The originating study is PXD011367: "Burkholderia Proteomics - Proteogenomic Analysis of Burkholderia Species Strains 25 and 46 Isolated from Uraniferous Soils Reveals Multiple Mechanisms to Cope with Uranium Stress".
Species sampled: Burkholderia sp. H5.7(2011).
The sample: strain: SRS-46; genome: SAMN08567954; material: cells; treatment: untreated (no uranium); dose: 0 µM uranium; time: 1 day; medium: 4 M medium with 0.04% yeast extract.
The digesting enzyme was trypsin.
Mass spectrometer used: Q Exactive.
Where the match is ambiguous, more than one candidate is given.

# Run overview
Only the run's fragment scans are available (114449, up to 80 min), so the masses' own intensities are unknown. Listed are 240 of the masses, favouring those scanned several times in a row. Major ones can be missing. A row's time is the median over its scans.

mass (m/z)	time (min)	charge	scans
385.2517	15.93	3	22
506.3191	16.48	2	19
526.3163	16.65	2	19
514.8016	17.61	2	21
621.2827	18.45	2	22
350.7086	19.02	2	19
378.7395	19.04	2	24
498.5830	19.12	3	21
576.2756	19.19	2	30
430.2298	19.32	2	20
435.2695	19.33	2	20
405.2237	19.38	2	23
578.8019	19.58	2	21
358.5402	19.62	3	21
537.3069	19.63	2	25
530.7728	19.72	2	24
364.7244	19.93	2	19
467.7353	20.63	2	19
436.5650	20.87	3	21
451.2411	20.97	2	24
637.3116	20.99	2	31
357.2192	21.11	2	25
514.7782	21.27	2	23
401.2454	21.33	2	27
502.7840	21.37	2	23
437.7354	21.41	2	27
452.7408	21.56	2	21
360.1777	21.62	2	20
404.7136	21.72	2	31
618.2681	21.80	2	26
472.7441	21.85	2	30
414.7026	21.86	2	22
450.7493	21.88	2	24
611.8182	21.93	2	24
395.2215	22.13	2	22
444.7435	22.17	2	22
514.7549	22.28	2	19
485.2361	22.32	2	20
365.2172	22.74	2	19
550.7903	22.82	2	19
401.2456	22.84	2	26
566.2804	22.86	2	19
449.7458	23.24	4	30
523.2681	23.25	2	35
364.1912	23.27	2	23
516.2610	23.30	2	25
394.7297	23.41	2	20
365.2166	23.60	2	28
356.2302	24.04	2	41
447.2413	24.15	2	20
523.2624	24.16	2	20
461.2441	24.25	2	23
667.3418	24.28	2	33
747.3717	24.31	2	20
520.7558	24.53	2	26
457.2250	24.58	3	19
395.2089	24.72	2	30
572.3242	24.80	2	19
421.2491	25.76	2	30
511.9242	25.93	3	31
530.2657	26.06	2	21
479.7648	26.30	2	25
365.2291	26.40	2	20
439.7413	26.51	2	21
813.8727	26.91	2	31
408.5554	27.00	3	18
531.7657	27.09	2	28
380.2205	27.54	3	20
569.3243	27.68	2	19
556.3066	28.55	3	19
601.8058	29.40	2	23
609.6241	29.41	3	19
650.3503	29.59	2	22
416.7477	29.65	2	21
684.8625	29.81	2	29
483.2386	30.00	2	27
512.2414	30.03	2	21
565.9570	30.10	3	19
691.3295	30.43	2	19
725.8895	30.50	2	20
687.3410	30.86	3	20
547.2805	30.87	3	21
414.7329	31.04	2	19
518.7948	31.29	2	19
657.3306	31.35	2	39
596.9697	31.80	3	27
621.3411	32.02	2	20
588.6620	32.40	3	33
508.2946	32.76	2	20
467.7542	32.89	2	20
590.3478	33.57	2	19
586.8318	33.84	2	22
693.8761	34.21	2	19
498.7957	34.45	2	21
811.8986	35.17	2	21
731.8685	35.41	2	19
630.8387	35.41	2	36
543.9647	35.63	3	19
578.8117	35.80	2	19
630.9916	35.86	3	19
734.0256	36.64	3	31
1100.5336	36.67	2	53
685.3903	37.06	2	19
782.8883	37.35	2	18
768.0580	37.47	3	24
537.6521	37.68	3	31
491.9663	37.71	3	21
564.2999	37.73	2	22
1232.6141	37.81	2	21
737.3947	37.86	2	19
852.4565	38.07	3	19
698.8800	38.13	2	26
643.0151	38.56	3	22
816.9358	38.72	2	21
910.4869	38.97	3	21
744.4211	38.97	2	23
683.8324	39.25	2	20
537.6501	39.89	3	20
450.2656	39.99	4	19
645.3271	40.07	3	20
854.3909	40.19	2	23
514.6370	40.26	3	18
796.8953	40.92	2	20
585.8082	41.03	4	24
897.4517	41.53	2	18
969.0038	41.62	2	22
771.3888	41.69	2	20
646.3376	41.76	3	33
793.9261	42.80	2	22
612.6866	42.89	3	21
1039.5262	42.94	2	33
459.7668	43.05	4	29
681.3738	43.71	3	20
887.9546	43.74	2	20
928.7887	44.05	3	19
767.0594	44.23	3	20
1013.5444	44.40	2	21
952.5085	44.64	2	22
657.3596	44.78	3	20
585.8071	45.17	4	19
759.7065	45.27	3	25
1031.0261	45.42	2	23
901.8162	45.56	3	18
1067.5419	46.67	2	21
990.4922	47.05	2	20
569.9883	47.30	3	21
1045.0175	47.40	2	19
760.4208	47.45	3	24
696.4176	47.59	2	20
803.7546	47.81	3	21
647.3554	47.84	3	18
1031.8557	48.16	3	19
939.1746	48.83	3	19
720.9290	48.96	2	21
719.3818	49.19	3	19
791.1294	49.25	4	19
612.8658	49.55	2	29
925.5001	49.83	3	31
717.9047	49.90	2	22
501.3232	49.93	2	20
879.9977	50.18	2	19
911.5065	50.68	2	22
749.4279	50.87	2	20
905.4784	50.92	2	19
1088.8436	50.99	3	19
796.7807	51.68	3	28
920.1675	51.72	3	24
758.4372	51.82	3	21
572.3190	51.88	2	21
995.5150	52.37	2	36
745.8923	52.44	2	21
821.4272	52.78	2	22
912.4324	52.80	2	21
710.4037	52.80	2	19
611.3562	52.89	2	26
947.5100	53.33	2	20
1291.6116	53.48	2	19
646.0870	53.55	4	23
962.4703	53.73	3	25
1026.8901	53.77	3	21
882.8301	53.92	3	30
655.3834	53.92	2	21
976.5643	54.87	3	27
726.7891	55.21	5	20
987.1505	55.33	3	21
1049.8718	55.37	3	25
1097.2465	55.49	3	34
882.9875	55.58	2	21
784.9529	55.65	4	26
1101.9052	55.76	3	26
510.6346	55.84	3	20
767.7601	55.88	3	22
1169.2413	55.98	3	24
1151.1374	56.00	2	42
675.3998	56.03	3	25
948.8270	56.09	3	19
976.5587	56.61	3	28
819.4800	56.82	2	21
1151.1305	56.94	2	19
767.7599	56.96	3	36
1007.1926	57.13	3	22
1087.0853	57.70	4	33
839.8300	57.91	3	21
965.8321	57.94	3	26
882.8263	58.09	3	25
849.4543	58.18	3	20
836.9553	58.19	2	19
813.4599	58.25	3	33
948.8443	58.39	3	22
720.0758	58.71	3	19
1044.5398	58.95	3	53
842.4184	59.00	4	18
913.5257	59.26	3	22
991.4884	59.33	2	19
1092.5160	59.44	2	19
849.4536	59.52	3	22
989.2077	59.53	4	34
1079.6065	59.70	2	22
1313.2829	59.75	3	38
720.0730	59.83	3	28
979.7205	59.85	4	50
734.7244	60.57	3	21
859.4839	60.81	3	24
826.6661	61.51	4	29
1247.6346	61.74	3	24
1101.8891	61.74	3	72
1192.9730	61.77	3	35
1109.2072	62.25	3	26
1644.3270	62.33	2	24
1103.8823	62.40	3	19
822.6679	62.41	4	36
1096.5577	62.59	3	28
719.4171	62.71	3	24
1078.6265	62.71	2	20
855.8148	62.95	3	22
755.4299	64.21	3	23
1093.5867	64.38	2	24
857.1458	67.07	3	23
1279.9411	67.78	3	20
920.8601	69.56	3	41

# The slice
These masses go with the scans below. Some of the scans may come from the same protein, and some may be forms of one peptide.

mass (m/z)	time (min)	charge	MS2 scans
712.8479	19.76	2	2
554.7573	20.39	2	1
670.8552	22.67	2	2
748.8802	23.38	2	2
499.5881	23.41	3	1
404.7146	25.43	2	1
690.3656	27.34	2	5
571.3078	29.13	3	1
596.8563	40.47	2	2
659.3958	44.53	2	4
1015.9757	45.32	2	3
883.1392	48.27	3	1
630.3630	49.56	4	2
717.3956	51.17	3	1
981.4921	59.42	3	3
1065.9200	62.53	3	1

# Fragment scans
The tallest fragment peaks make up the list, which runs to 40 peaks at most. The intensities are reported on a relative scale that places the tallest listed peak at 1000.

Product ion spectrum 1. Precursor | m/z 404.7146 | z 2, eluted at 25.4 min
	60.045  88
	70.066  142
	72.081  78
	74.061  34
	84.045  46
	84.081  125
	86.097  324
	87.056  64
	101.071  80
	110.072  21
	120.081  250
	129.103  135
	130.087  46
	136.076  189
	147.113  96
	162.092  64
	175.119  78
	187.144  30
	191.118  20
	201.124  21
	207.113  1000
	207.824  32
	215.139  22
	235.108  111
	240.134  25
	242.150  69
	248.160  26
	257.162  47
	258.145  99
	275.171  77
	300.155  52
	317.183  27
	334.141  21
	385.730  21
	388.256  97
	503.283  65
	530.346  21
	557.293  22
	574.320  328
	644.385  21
Matched peaks:
60.045,a1
84.045,Imm-Q-17
84.081,Imm-K-17
86.097,Imm-L/I
101.071,Imm-Q
120.081,Imm-F
129.103,y1-18
130.087,y1-17
147.113,y1
207.113,a2
235.108,b2
242.150,int(IQ)
257.162,y2-18
258.145,y2-17
275.171,y2
300.155,int(ADI)
334.141,int(FAD)
388.256,y3
503.283,y4
557.293,y5-17
574.320,y5
Candidates, best first: {"SFADIQK": 0.99}

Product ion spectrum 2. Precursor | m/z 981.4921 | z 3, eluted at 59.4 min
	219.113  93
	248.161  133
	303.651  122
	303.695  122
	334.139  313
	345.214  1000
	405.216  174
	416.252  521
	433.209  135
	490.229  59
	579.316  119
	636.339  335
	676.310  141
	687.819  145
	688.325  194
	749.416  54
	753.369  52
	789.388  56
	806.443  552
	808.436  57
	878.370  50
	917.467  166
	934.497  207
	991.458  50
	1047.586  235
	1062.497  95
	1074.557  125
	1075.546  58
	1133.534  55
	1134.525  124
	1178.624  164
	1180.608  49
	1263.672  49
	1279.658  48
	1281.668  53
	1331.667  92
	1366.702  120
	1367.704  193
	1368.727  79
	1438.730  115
Matched peaks:
219.113,b2
248.161,y2
334.139,b3
345.214,y3
405.216,a4
416.252,y4
433.209,b4
490.229,b5
579.316,y5
636.339,y6
676.310,b6
749.416,y7
806.443,y8
878.370,b8
917.467,y9-17
934.497,y9
991.458,b9
1047.586,y10
1062.497,b10
1133.534,b11
1178.624,y11
1279.658,y12
1366.702,y13
1367.704,y13 isotope
Candidates, best first: {"FADVGWSDIAATTGLASTMLQGLGYAPTK": 0.99}

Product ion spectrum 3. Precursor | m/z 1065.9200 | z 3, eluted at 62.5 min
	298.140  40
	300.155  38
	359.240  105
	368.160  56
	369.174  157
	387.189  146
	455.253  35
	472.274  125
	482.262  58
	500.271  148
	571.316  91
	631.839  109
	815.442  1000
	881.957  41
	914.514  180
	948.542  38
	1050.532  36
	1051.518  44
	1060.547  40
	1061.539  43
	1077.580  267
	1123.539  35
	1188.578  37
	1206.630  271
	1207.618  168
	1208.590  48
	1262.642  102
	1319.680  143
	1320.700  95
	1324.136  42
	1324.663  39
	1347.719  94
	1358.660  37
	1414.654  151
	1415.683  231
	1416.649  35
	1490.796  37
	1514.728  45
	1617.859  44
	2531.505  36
Matched peaks: no ion series assigned
Candidates, best first: none found

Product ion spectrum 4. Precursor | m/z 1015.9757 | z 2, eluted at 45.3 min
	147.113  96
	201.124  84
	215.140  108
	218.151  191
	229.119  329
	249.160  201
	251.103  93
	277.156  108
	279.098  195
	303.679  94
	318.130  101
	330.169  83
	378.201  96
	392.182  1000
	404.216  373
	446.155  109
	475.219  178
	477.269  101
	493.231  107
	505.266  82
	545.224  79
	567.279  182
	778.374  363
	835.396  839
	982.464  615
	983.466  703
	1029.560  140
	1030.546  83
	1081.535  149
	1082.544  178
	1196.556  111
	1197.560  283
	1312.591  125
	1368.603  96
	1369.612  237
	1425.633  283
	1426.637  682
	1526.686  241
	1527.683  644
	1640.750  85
Matched peaks:
147.113,y1
201.124,a2
215.140,int(LT)
218.151,y2
229.119,b2
249.160,int(YL-28)
251.103,int(DY-28)
277.156,int(YL)
279.098,int(DY)
330.169,y3-17
378.201,int(YLT)
392.182,b3
404.216,y4
477.269,a4
493.231,int(DYLT)
505.266,b4
567.279,y5
778.374,y7
982.464,y9
983.466,y9 isotope
1081.535,y10
1082.544,y10 isotope
1196.556,b11
1368.603,y13
1425.633,y14
1526.686,y15
Candidates, best first: {"IDYLTGGDDVFGPNYGEAK": 0.99}

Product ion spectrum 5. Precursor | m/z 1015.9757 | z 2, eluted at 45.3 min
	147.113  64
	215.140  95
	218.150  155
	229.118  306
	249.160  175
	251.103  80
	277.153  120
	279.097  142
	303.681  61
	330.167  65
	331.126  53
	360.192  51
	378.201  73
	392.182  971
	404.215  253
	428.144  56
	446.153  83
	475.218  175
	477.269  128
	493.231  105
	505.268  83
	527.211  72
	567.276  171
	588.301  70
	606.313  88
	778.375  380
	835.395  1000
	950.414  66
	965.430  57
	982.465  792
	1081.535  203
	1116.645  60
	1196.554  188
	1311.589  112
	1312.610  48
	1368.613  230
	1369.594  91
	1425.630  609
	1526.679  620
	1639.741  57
Same precursor as scan 4 and at about the same time. Shared peaks include scan 4's y4, y5, y7, y9, y10, y13, y14 and y15.
Matched peaks:
147.113,y1
215.140,int(LT)
218.150,y2
229.118,b2
249.160,int(YL-28)
251.103,int(DY-28)
277.153,int(YL)
279.097,int(DY)
330.167,y3-17
331.126,int(TGGD)
360.192,int(YLT-18)
378.201,int(YLT)
392.182,b3
404.215,y4
477.269,a4
493.231,int(DYLT)
505.268,b4
567.276,y5
588.301,b5-18
606.313,b5
778.375,y7
950.414,b9
965.430,y9-17
982.465,y9
1081.535,y10
1196.554,b11
1311.589,y12
1368.613,y13
1425.630,y14
1526.679,y15
Candidates, best first: {"IDYLTGGDDVFGPNYGEAK": 0.99}

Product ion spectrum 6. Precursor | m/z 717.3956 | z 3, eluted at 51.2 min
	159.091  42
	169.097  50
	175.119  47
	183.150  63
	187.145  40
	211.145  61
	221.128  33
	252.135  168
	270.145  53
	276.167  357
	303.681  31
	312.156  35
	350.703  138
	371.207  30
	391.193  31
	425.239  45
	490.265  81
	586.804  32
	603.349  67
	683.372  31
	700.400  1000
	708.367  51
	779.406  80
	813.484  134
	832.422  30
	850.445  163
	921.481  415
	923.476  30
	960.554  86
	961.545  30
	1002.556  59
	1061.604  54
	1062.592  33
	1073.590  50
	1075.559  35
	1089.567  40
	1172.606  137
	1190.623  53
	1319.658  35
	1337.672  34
Matched peaks:
169.097,int(AP)
175.119,y1
183.150,int(LP-28)
211.145,int(LP)
252.135,int(PAT-18)
270.145,int(PAT)
276.167,y2
312.156,b3-18
350.703,y6^2+
391.193,y3
425.239,b4-18
490.265,y4
586.804,b12-18^2+
603.349,y5
683.372,y6-17
700.400,y6
708.367,b6
779.406,b7
813.484,y7
850.445,b8
921.481,b9
960.554,y8
1061.604,y9
1089.567,b11
1172.606,b12-18
1190.623,b12
1337.672,b13
Candidates, best first: {"DTLLQHAAAPATFLPLVDTR": 0.99}

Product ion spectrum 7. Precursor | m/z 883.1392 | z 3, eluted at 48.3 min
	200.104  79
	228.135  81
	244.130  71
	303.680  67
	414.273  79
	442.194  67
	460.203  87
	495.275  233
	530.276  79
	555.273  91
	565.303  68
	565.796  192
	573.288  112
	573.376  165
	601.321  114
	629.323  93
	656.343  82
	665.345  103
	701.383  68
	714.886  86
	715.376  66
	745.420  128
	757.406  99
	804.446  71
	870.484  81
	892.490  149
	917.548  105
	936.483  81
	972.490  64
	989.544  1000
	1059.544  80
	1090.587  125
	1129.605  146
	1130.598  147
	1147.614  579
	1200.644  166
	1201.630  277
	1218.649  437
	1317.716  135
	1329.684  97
Matched peaks: no ion series assigned
Candidates, best first: none found
Several fragments fit a peptide of similar m/z: AATSELKPFNAAQVAGTPFGDLTIAR (3+, m/z 882.81): b3 244.130, b5 460.203, b6 573.288, y5 573.376, b7 701.383, y7 745.420, y8 892.490, y9 989.544, b10 1059.544, y10 1090.587, y11 1147.614, y12 1218.649, y13 1317.716, b13 1329.684

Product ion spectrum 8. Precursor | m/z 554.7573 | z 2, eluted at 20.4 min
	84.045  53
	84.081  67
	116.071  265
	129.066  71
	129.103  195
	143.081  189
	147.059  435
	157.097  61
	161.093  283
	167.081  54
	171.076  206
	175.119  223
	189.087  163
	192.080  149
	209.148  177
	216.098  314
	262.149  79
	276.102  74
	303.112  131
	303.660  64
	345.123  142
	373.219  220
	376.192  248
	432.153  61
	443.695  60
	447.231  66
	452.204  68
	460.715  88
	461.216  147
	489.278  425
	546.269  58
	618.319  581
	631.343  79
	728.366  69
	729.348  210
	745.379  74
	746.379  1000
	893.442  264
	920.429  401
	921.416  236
Matched peaks:
84.045,Imm-Q-17
175.119,y1
216.098,b3
262.149,y2
345.123,b4-18
618.319,y6
728.366,y7-18
729.348,y7-17
746.379,y7
Candidates, best first: {"GSAM(ox)QDAGISR": 0.85}

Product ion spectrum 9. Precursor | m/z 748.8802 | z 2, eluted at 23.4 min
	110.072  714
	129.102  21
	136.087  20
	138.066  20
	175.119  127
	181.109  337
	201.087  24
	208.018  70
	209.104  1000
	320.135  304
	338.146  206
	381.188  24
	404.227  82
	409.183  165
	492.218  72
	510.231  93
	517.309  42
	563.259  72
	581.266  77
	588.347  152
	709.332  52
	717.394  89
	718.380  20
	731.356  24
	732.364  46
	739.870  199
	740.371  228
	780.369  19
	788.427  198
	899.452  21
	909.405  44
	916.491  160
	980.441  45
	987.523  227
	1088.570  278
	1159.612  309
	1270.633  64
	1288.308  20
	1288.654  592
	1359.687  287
Matched peaks:
110.072,Imm-H
175.119,y1
181.109,a2
201.087,int(AE)
209.104,b2
320.135,b3-18
338.146,b3
381.188,a4
404.227,y3
409.183,b4
492.218,b5-18
510.231,b5
517.309,y4
563.259,b6-18
581.266,b6
588.347,y5
709.332,b7
717.394,y6
739.870,prec-18^2+
740.371,prec-17^2+
780.369,b8
788.427,y7
899.452,y8-17
909.405,b9
916.491,y8
980.441,b10
987.523,y9
1088.570,y10
1159.612,y11
1270.633,y12-18
1288.654,y12
1359.687,y13
Candidates, best first: {"HAEATAQAEAITQR": 0.99}

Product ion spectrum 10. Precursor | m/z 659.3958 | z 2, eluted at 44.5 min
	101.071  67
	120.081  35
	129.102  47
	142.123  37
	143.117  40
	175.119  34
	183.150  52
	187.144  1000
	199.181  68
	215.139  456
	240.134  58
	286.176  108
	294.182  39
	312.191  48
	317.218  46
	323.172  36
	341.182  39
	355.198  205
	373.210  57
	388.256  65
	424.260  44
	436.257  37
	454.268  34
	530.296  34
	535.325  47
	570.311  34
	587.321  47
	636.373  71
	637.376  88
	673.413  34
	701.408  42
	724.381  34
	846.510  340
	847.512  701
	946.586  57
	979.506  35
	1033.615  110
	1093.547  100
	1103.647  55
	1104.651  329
Matched peaks:
120.081,Imm-F
129.102,y1-18
187.144,a2
215.139,b2
286.176,b3
294.182,int(PIT-18)
312.191,int(PIT)
317.218,y3
355.198,b4-18
373.210,b4
388.256,y4
454.268,b5-18
530.296,int(PITFA)
535.325,y5
587.321,int(PITFAG)
636.373,y6
846.510,y8
1103.647,y11
Candidates, best first: {"TIASVPITFAGIK": 0.99}

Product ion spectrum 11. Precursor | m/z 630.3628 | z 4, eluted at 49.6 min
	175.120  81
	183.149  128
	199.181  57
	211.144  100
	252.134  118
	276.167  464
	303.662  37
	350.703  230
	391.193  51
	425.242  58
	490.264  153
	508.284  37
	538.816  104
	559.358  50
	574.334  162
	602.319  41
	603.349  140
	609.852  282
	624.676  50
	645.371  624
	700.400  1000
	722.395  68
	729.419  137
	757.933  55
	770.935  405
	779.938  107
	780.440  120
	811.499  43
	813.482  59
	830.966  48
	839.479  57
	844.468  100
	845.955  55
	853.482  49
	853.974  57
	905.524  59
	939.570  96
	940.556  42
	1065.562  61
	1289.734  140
Compared with scan 6, this peptide measures about 368.26 Da heavier. The peaks in common include that scan's y1, y2, y3, y4, y5, y6, y6^2+ and y7. Moved by the same mass: that scan's b9 to 1289.734 (b12 here).
Matched peaks:
175.120,y1
183.149,int(LP-28)
211.144,int(LP)
276.167,y2
350.703,y6^2+
391.193,y3
425.242,int(PLVD)
490.264,y4
538.816,b9^2+
574.334,b10^2+
603.349,y5
609.852,b11^2+
645.371,b12^2+
700.400,y6
729.419,b14^2+
770.935,b15-18^2+
779.938,b15^2+
780.440,b15^2+ isotope
811.499,b7
813.482,y7
844.468,b16-18^2+
845.955,y16-17^2+
853.482,b16^2+
939.570,b8
1289.734,b12
Candidates, best first: {"LVRDTLLQHAAAPATFLPLVDTR": 0.99}

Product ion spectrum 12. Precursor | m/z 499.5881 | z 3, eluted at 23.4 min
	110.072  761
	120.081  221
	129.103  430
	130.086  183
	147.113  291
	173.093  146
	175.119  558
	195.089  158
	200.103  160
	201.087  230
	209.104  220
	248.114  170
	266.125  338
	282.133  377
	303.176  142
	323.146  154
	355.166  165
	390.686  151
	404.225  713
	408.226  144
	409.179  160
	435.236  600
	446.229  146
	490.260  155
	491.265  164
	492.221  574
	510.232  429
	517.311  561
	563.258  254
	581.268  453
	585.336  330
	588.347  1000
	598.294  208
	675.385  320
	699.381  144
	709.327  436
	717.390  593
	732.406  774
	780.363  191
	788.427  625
Same neutral mass as scan 9, at another charge and at about the same time. Recurring here: scan 9's b7, b8, y1, y3, y4, y5, y6 and y7.
Matched peaks:
110.072,Imm-H
173.093,int(AT)
175.119,y1
200.103,int(AQ)
201.087,int(AE)
209.104,b2
282.133,b6-18^2+
303.176,y2
355.166,b7^2+
390.686,b8^2+
404.225,y3
409.179,b4
492.221,b5-18
510.232,b5
517.311,y4
563.258,b6-18
581.268,b6
588.347,y5
699.381,y6-18
709.327,b7
717.390,y6
780.363,b8
788.427,y7
Candidates, best first: {"HAEATAQAEAITQR": 0.99}

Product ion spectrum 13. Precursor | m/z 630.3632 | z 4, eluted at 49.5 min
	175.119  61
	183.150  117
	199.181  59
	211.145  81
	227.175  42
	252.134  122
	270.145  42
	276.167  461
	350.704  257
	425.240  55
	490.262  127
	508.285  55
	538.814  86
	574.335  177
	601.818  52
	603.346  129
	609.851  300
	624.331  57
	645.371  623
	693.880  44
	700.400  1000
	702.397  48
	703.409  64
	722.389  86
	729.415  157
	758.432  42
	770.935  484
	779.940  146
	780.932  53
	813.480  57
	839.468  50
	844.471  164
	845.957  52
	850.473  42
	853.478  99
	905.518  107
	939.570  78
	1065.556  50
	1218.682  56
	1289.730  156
Same precursor as scan 11 and at about the same time. Shared peaks include that scan's b16^2+, y1, y2, y4, y5, y6, y6^2+ and y7.
Matched peaks:
175.119,y1
183.150,int(LP-28)
199.181,int(LL-28)
211.145,int(LP)
227.175,int(LL)
252.134,int(PAT-18)
270.145,int(PAT)
276.167,y2
350.704,y6^2+
425.240,int(PLVD)
490.262,y4
538.814,b9^2+
574.335,b10^2+
603.346,y5
609.851,b11^2+
645.371,b12^2+
700.400,y6
729.415,b14^2+
770.935,b15-18^2+
779.940,b15^2+
813.480,y7
844.471,b16-18^2+
845.957,y16-17^2+
853.478,b16^2+
939.570,b8
1289.730,b12
Candidates, best first: {"LVRDTLLQHAAAPATFLPLVDTR": 0.99}

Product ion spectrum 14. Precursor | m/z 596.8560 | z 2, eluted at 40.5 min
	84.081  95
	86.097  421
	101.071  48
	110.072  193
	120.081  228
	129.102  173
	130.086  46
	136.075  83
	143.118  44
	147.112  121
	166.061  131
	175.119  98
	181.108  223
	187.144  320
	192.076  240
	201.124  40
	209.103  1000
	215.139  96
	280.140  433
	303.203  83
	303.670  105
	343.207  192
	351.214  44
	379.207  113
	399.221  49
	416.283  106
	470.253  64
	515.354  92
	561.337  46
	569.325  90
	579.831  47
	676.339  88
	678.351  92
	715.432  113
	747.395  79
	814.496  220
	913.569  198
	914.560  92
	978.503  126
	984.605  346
Matched peaks: no ion series assigned
Candidates, best first: no reliable match

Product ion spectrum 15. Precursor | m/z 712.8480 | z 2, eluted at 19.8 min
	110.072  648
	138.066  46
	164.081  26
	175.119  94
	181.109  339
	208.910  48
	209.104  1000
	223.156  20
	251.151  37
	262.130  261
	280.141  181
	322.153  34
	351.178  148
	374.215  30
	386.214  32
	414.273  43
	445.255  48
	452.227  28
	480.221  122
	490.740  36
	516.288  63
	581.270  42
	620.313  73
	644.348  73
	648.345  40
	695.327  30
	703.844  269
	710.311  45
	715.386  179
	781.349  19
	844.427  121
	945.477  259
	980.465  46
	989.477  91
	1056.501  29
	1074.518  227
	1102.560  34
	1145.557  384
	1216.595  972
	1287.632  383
Matched peaks:
110.072,Imm-H
175.119,y1
181.109,a2
209.104,b2
262.130,b3-18
280.141,b3
351.178,b4
374.215,y3
445.255,y4
452.227,a5
480.221,b5
516.288,y5
581.270,b6
644.348,y6
703.844,prec-18^2+
710.311,b7
715.386,y7
781.349,b8
844.427,y8
945.477,y9
1056.501,y10-18
1074.518,y10
1145.557,y11
1216.595,y12
1287.632,y13
Candidates, best first: {"HAAAETEAQAAAQR": 0.99}

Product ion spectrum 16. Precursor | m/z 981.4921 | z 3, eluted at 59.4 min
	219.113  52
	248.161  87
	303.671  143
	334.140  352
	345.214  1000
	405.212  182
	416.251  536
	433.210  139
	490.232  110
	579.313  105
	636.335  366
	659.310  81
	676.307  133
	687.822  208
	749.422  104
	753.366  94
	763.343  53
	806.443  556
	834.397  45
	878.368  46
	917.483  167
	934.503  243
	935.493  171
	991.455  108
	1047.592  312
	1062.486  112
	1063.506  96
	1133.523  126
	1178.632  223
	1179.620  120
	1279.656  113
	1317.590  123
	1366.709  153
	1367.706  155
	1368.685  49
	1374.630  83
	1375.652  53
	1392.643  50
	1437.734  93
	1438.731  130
Same precursor as scan 2 and at about the same time. Recurring here: that scan's y6, y7, y8, y9, y10, y11, y12 and y13.
Matched peaks:
219.113,b2
248.161,y2
334.140,b3
345.214,y3
405.212,a4
416.251,y4
433.210,b4
490.232,b5
579.313,y5
636.335,y6
676.307,b6
749.422,y7
763.343,b7
806.443,y8
878.368,b8
917.483,y9-17
934.503,y9
991.455,b9
1047.592,y10
1062.486,b10
1133.523,b11
1178.632,y11
1279.656,y12
1366.709,y13
1367.706,y13 isotope
1374.630,b14-18
1392.643,b14
1437.734,y14
1438.731,y14 isotope
Candidates, best first: {"FADVGWSDIAATTGLASTMLQGLGYAPTK": 0.99}

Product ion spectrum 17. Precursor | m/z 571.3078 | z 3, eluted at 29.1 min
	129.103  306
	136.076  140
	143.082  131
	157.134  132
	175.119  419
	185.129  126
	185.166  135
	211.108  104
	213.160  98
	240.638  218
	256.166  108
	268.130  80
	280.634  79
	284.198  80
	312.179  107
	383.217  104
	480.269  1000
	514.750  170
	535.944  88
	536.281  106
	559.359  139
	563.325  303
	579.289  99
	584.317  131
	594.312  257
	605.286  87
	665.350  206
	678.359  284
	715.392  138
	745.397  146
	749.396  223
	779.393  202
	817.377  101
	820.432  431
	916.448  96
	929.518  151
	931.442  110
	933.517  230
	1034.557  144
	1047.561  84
Matched peaks:
143.082,b2
157.134,int(AL-28)
175.119,y1
185.129,int(AL)
240.638,y4^2+
256.166,b3
312.179,y2
383.217,y3
480.269,y4
579.289,b6
594.312,y5
665.350,y6
678.359,b7
749.396,b8
779.393,y7
820.432,b9
933.517,b10
1034.557,y10
1047.561,b11
Candidates, best first: {"AALDAHVAALNANPAHR": 0.99}

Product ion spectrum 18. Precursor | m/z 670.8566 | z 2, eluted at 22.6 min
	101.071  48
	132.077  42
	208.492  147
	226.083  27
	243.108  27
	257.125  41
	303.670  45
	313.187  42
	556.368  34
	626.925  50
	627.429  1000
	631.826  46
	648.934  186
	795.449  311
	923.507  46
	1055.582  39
Matched peaks: no ion series assigned
Candidates, best first: no peptide assigned

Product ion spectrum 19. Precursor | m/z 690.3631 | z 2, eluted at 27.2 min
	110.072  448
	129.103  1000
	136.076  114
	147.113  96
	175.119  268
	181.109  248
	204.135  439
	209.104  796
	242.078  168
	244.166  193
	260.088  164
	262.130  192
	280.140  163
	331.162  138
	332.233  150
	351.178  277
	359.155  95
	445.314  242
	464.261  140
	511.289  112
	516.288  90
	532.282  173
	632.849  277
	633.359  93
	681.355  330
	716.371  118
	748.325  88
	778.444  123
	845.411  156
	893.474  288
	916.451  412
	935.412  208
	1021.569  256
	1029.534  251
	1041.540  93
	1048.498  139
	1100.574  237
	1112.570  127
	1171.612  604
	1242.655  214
Matched peaks:
110.072,Imm-H
175.119,y1
181.109,a2
209.104,b2
262.130,b3-18
280.140,b3
351.178,b4
464.261,b5
516.288,y5
681.355,prec-18^2+
716.371,y7
845.411,y8
916.451,y9
1029.534,y10
1100.574,y11
1171.612,y12
1242.655,y13
Candidates, best first: {"HAAAIAEAEAAAQR": 0.99}
Apparently also in the isolation window: DSGVKDFADLKGK (2+, m/z 690.36): y1 147.113, y2 204.135, b3 260.088, y3 332.233, b4 359.155, y4 445.314, y7 778.444, y8 893.474, b9 935.412, y9 1021.569, b10 1048.498

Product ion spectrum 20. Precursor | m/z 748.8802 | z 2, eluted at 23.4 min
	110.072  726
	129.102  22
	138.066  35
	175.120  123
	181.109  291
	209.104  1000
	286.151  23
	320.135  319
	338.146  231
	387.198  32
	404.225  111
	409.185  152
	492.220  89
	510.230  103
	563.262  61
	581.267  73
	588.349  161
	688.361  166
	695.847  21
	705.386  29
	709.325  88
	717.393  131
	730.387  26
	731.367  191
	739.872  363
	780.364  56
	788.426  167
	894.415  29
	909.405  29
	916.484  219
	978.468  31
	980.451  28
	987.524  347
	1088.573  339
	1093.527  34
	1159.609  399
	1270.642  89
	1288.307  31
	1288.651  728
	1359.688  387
Same precursor as scan 9 and at about the same time. The peaks in common include that scan's y6, y7, y8, y9, y10, y11, y12 and y13.
Matched peaks:
110.072,Imm-H
175.120,y1
181.109,a2
209.104,b2
286.151,y2-17
320.135,b3-18
338.146,b3
387.198,y3-17
404.225,y3
409.185,b4
492.220,b5-18
510.230,b5
563.262,b6-18
581.267,b6
588.349,y5
709.325,b7
717.393,y6
739.872,prec-18^2+
780.364,b8
788.426,y7
909.405,b9
916.484,y8
980.451,b10
987.524,y9
1088.573,y10
1093.527,b11
1159.609,y11
1270.642,y12-18
1288.651,y12
1359.688,y13
Candidates, best first: {"HAEATAQAEAITQR": 0.99}

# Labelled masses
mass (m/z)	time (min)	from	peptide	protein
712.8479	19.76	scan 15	HAAAETEAQAAAQR	Phage tail protein (A0AAQ0FR50)
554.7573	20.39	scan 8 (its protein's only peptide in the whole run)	GSAM(ox)QDAGISR	Outer membrane protein (A0A2S8IS36) (rests on one peptide)
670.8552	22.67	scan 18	unassigned	-
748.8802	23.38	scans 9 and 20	HAEATAQAEAITQR	a variant or close relative of Phage tail protein (A0AAQ0FR50)
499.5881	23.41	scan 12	HAEATAQAEAITQR	a variant or close relative of Phage tail protein (A0AAQ0FR50)
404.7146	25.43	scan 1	SFADIQK	Glycine/betaine ABC transporter substrate-binding protein (A0A1B4LNI1)
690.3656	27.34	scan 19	HAAAIAEAEAAAQR	Phage tail protein (A0AAQ0FR50)
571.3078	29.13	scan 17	AALDAHVAALNANPAHR	pgl
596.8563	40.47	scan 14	unassigned	-
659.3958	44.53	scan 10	TIASVPITFAGIK	Glycine/betaine ABC transporter substrate-binding protein (A0A1B4LNI1)
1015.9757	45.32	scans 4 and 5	IDYLTGGDDVFGPNYGEAK	Glycine/betaine ABC transporter substrate-binding protein (A0A1B4LNI1)
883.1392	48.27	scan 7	unassigned	-
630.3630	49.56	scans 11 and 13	LVRDTLLQHAAAPATFLPLVDTR	pgl
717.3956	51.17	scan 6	DTLLQHAAAPATFLPLVDTR	pgl
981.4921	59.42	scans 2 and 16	FADVGWSDIAATTGLASTMLQGLGYAPTK	a variant or close relative of Glycine/betaine ABC transporter substrate-binding protein (A0A1B4LNI1)
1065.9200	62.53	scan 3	unassigned	-

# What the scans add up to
- Scans 1, 2, 4, 5, 10 and 16: 4 peptides of Glycine/betaine ABC transporter substrate-binding protein (WJ35_27705, A0A1B4LNI1, Burkholderia ubonensis) or of its close relatives.
- Scans 6, 11, 13 and 17: 3 peptides of 6-phosphogluconolactonase (pgl, A0ABD6Q9E2, Burkholderia ubonensis). These scans cover residues 83-122 of its 226 residues.
- Scans 9, 12, 15, 19 and 20: 3 peptides of Phage tail protein (DPR02_02420, A0AAQ0FR50, Burkholderia cepacia) or of its close relatives.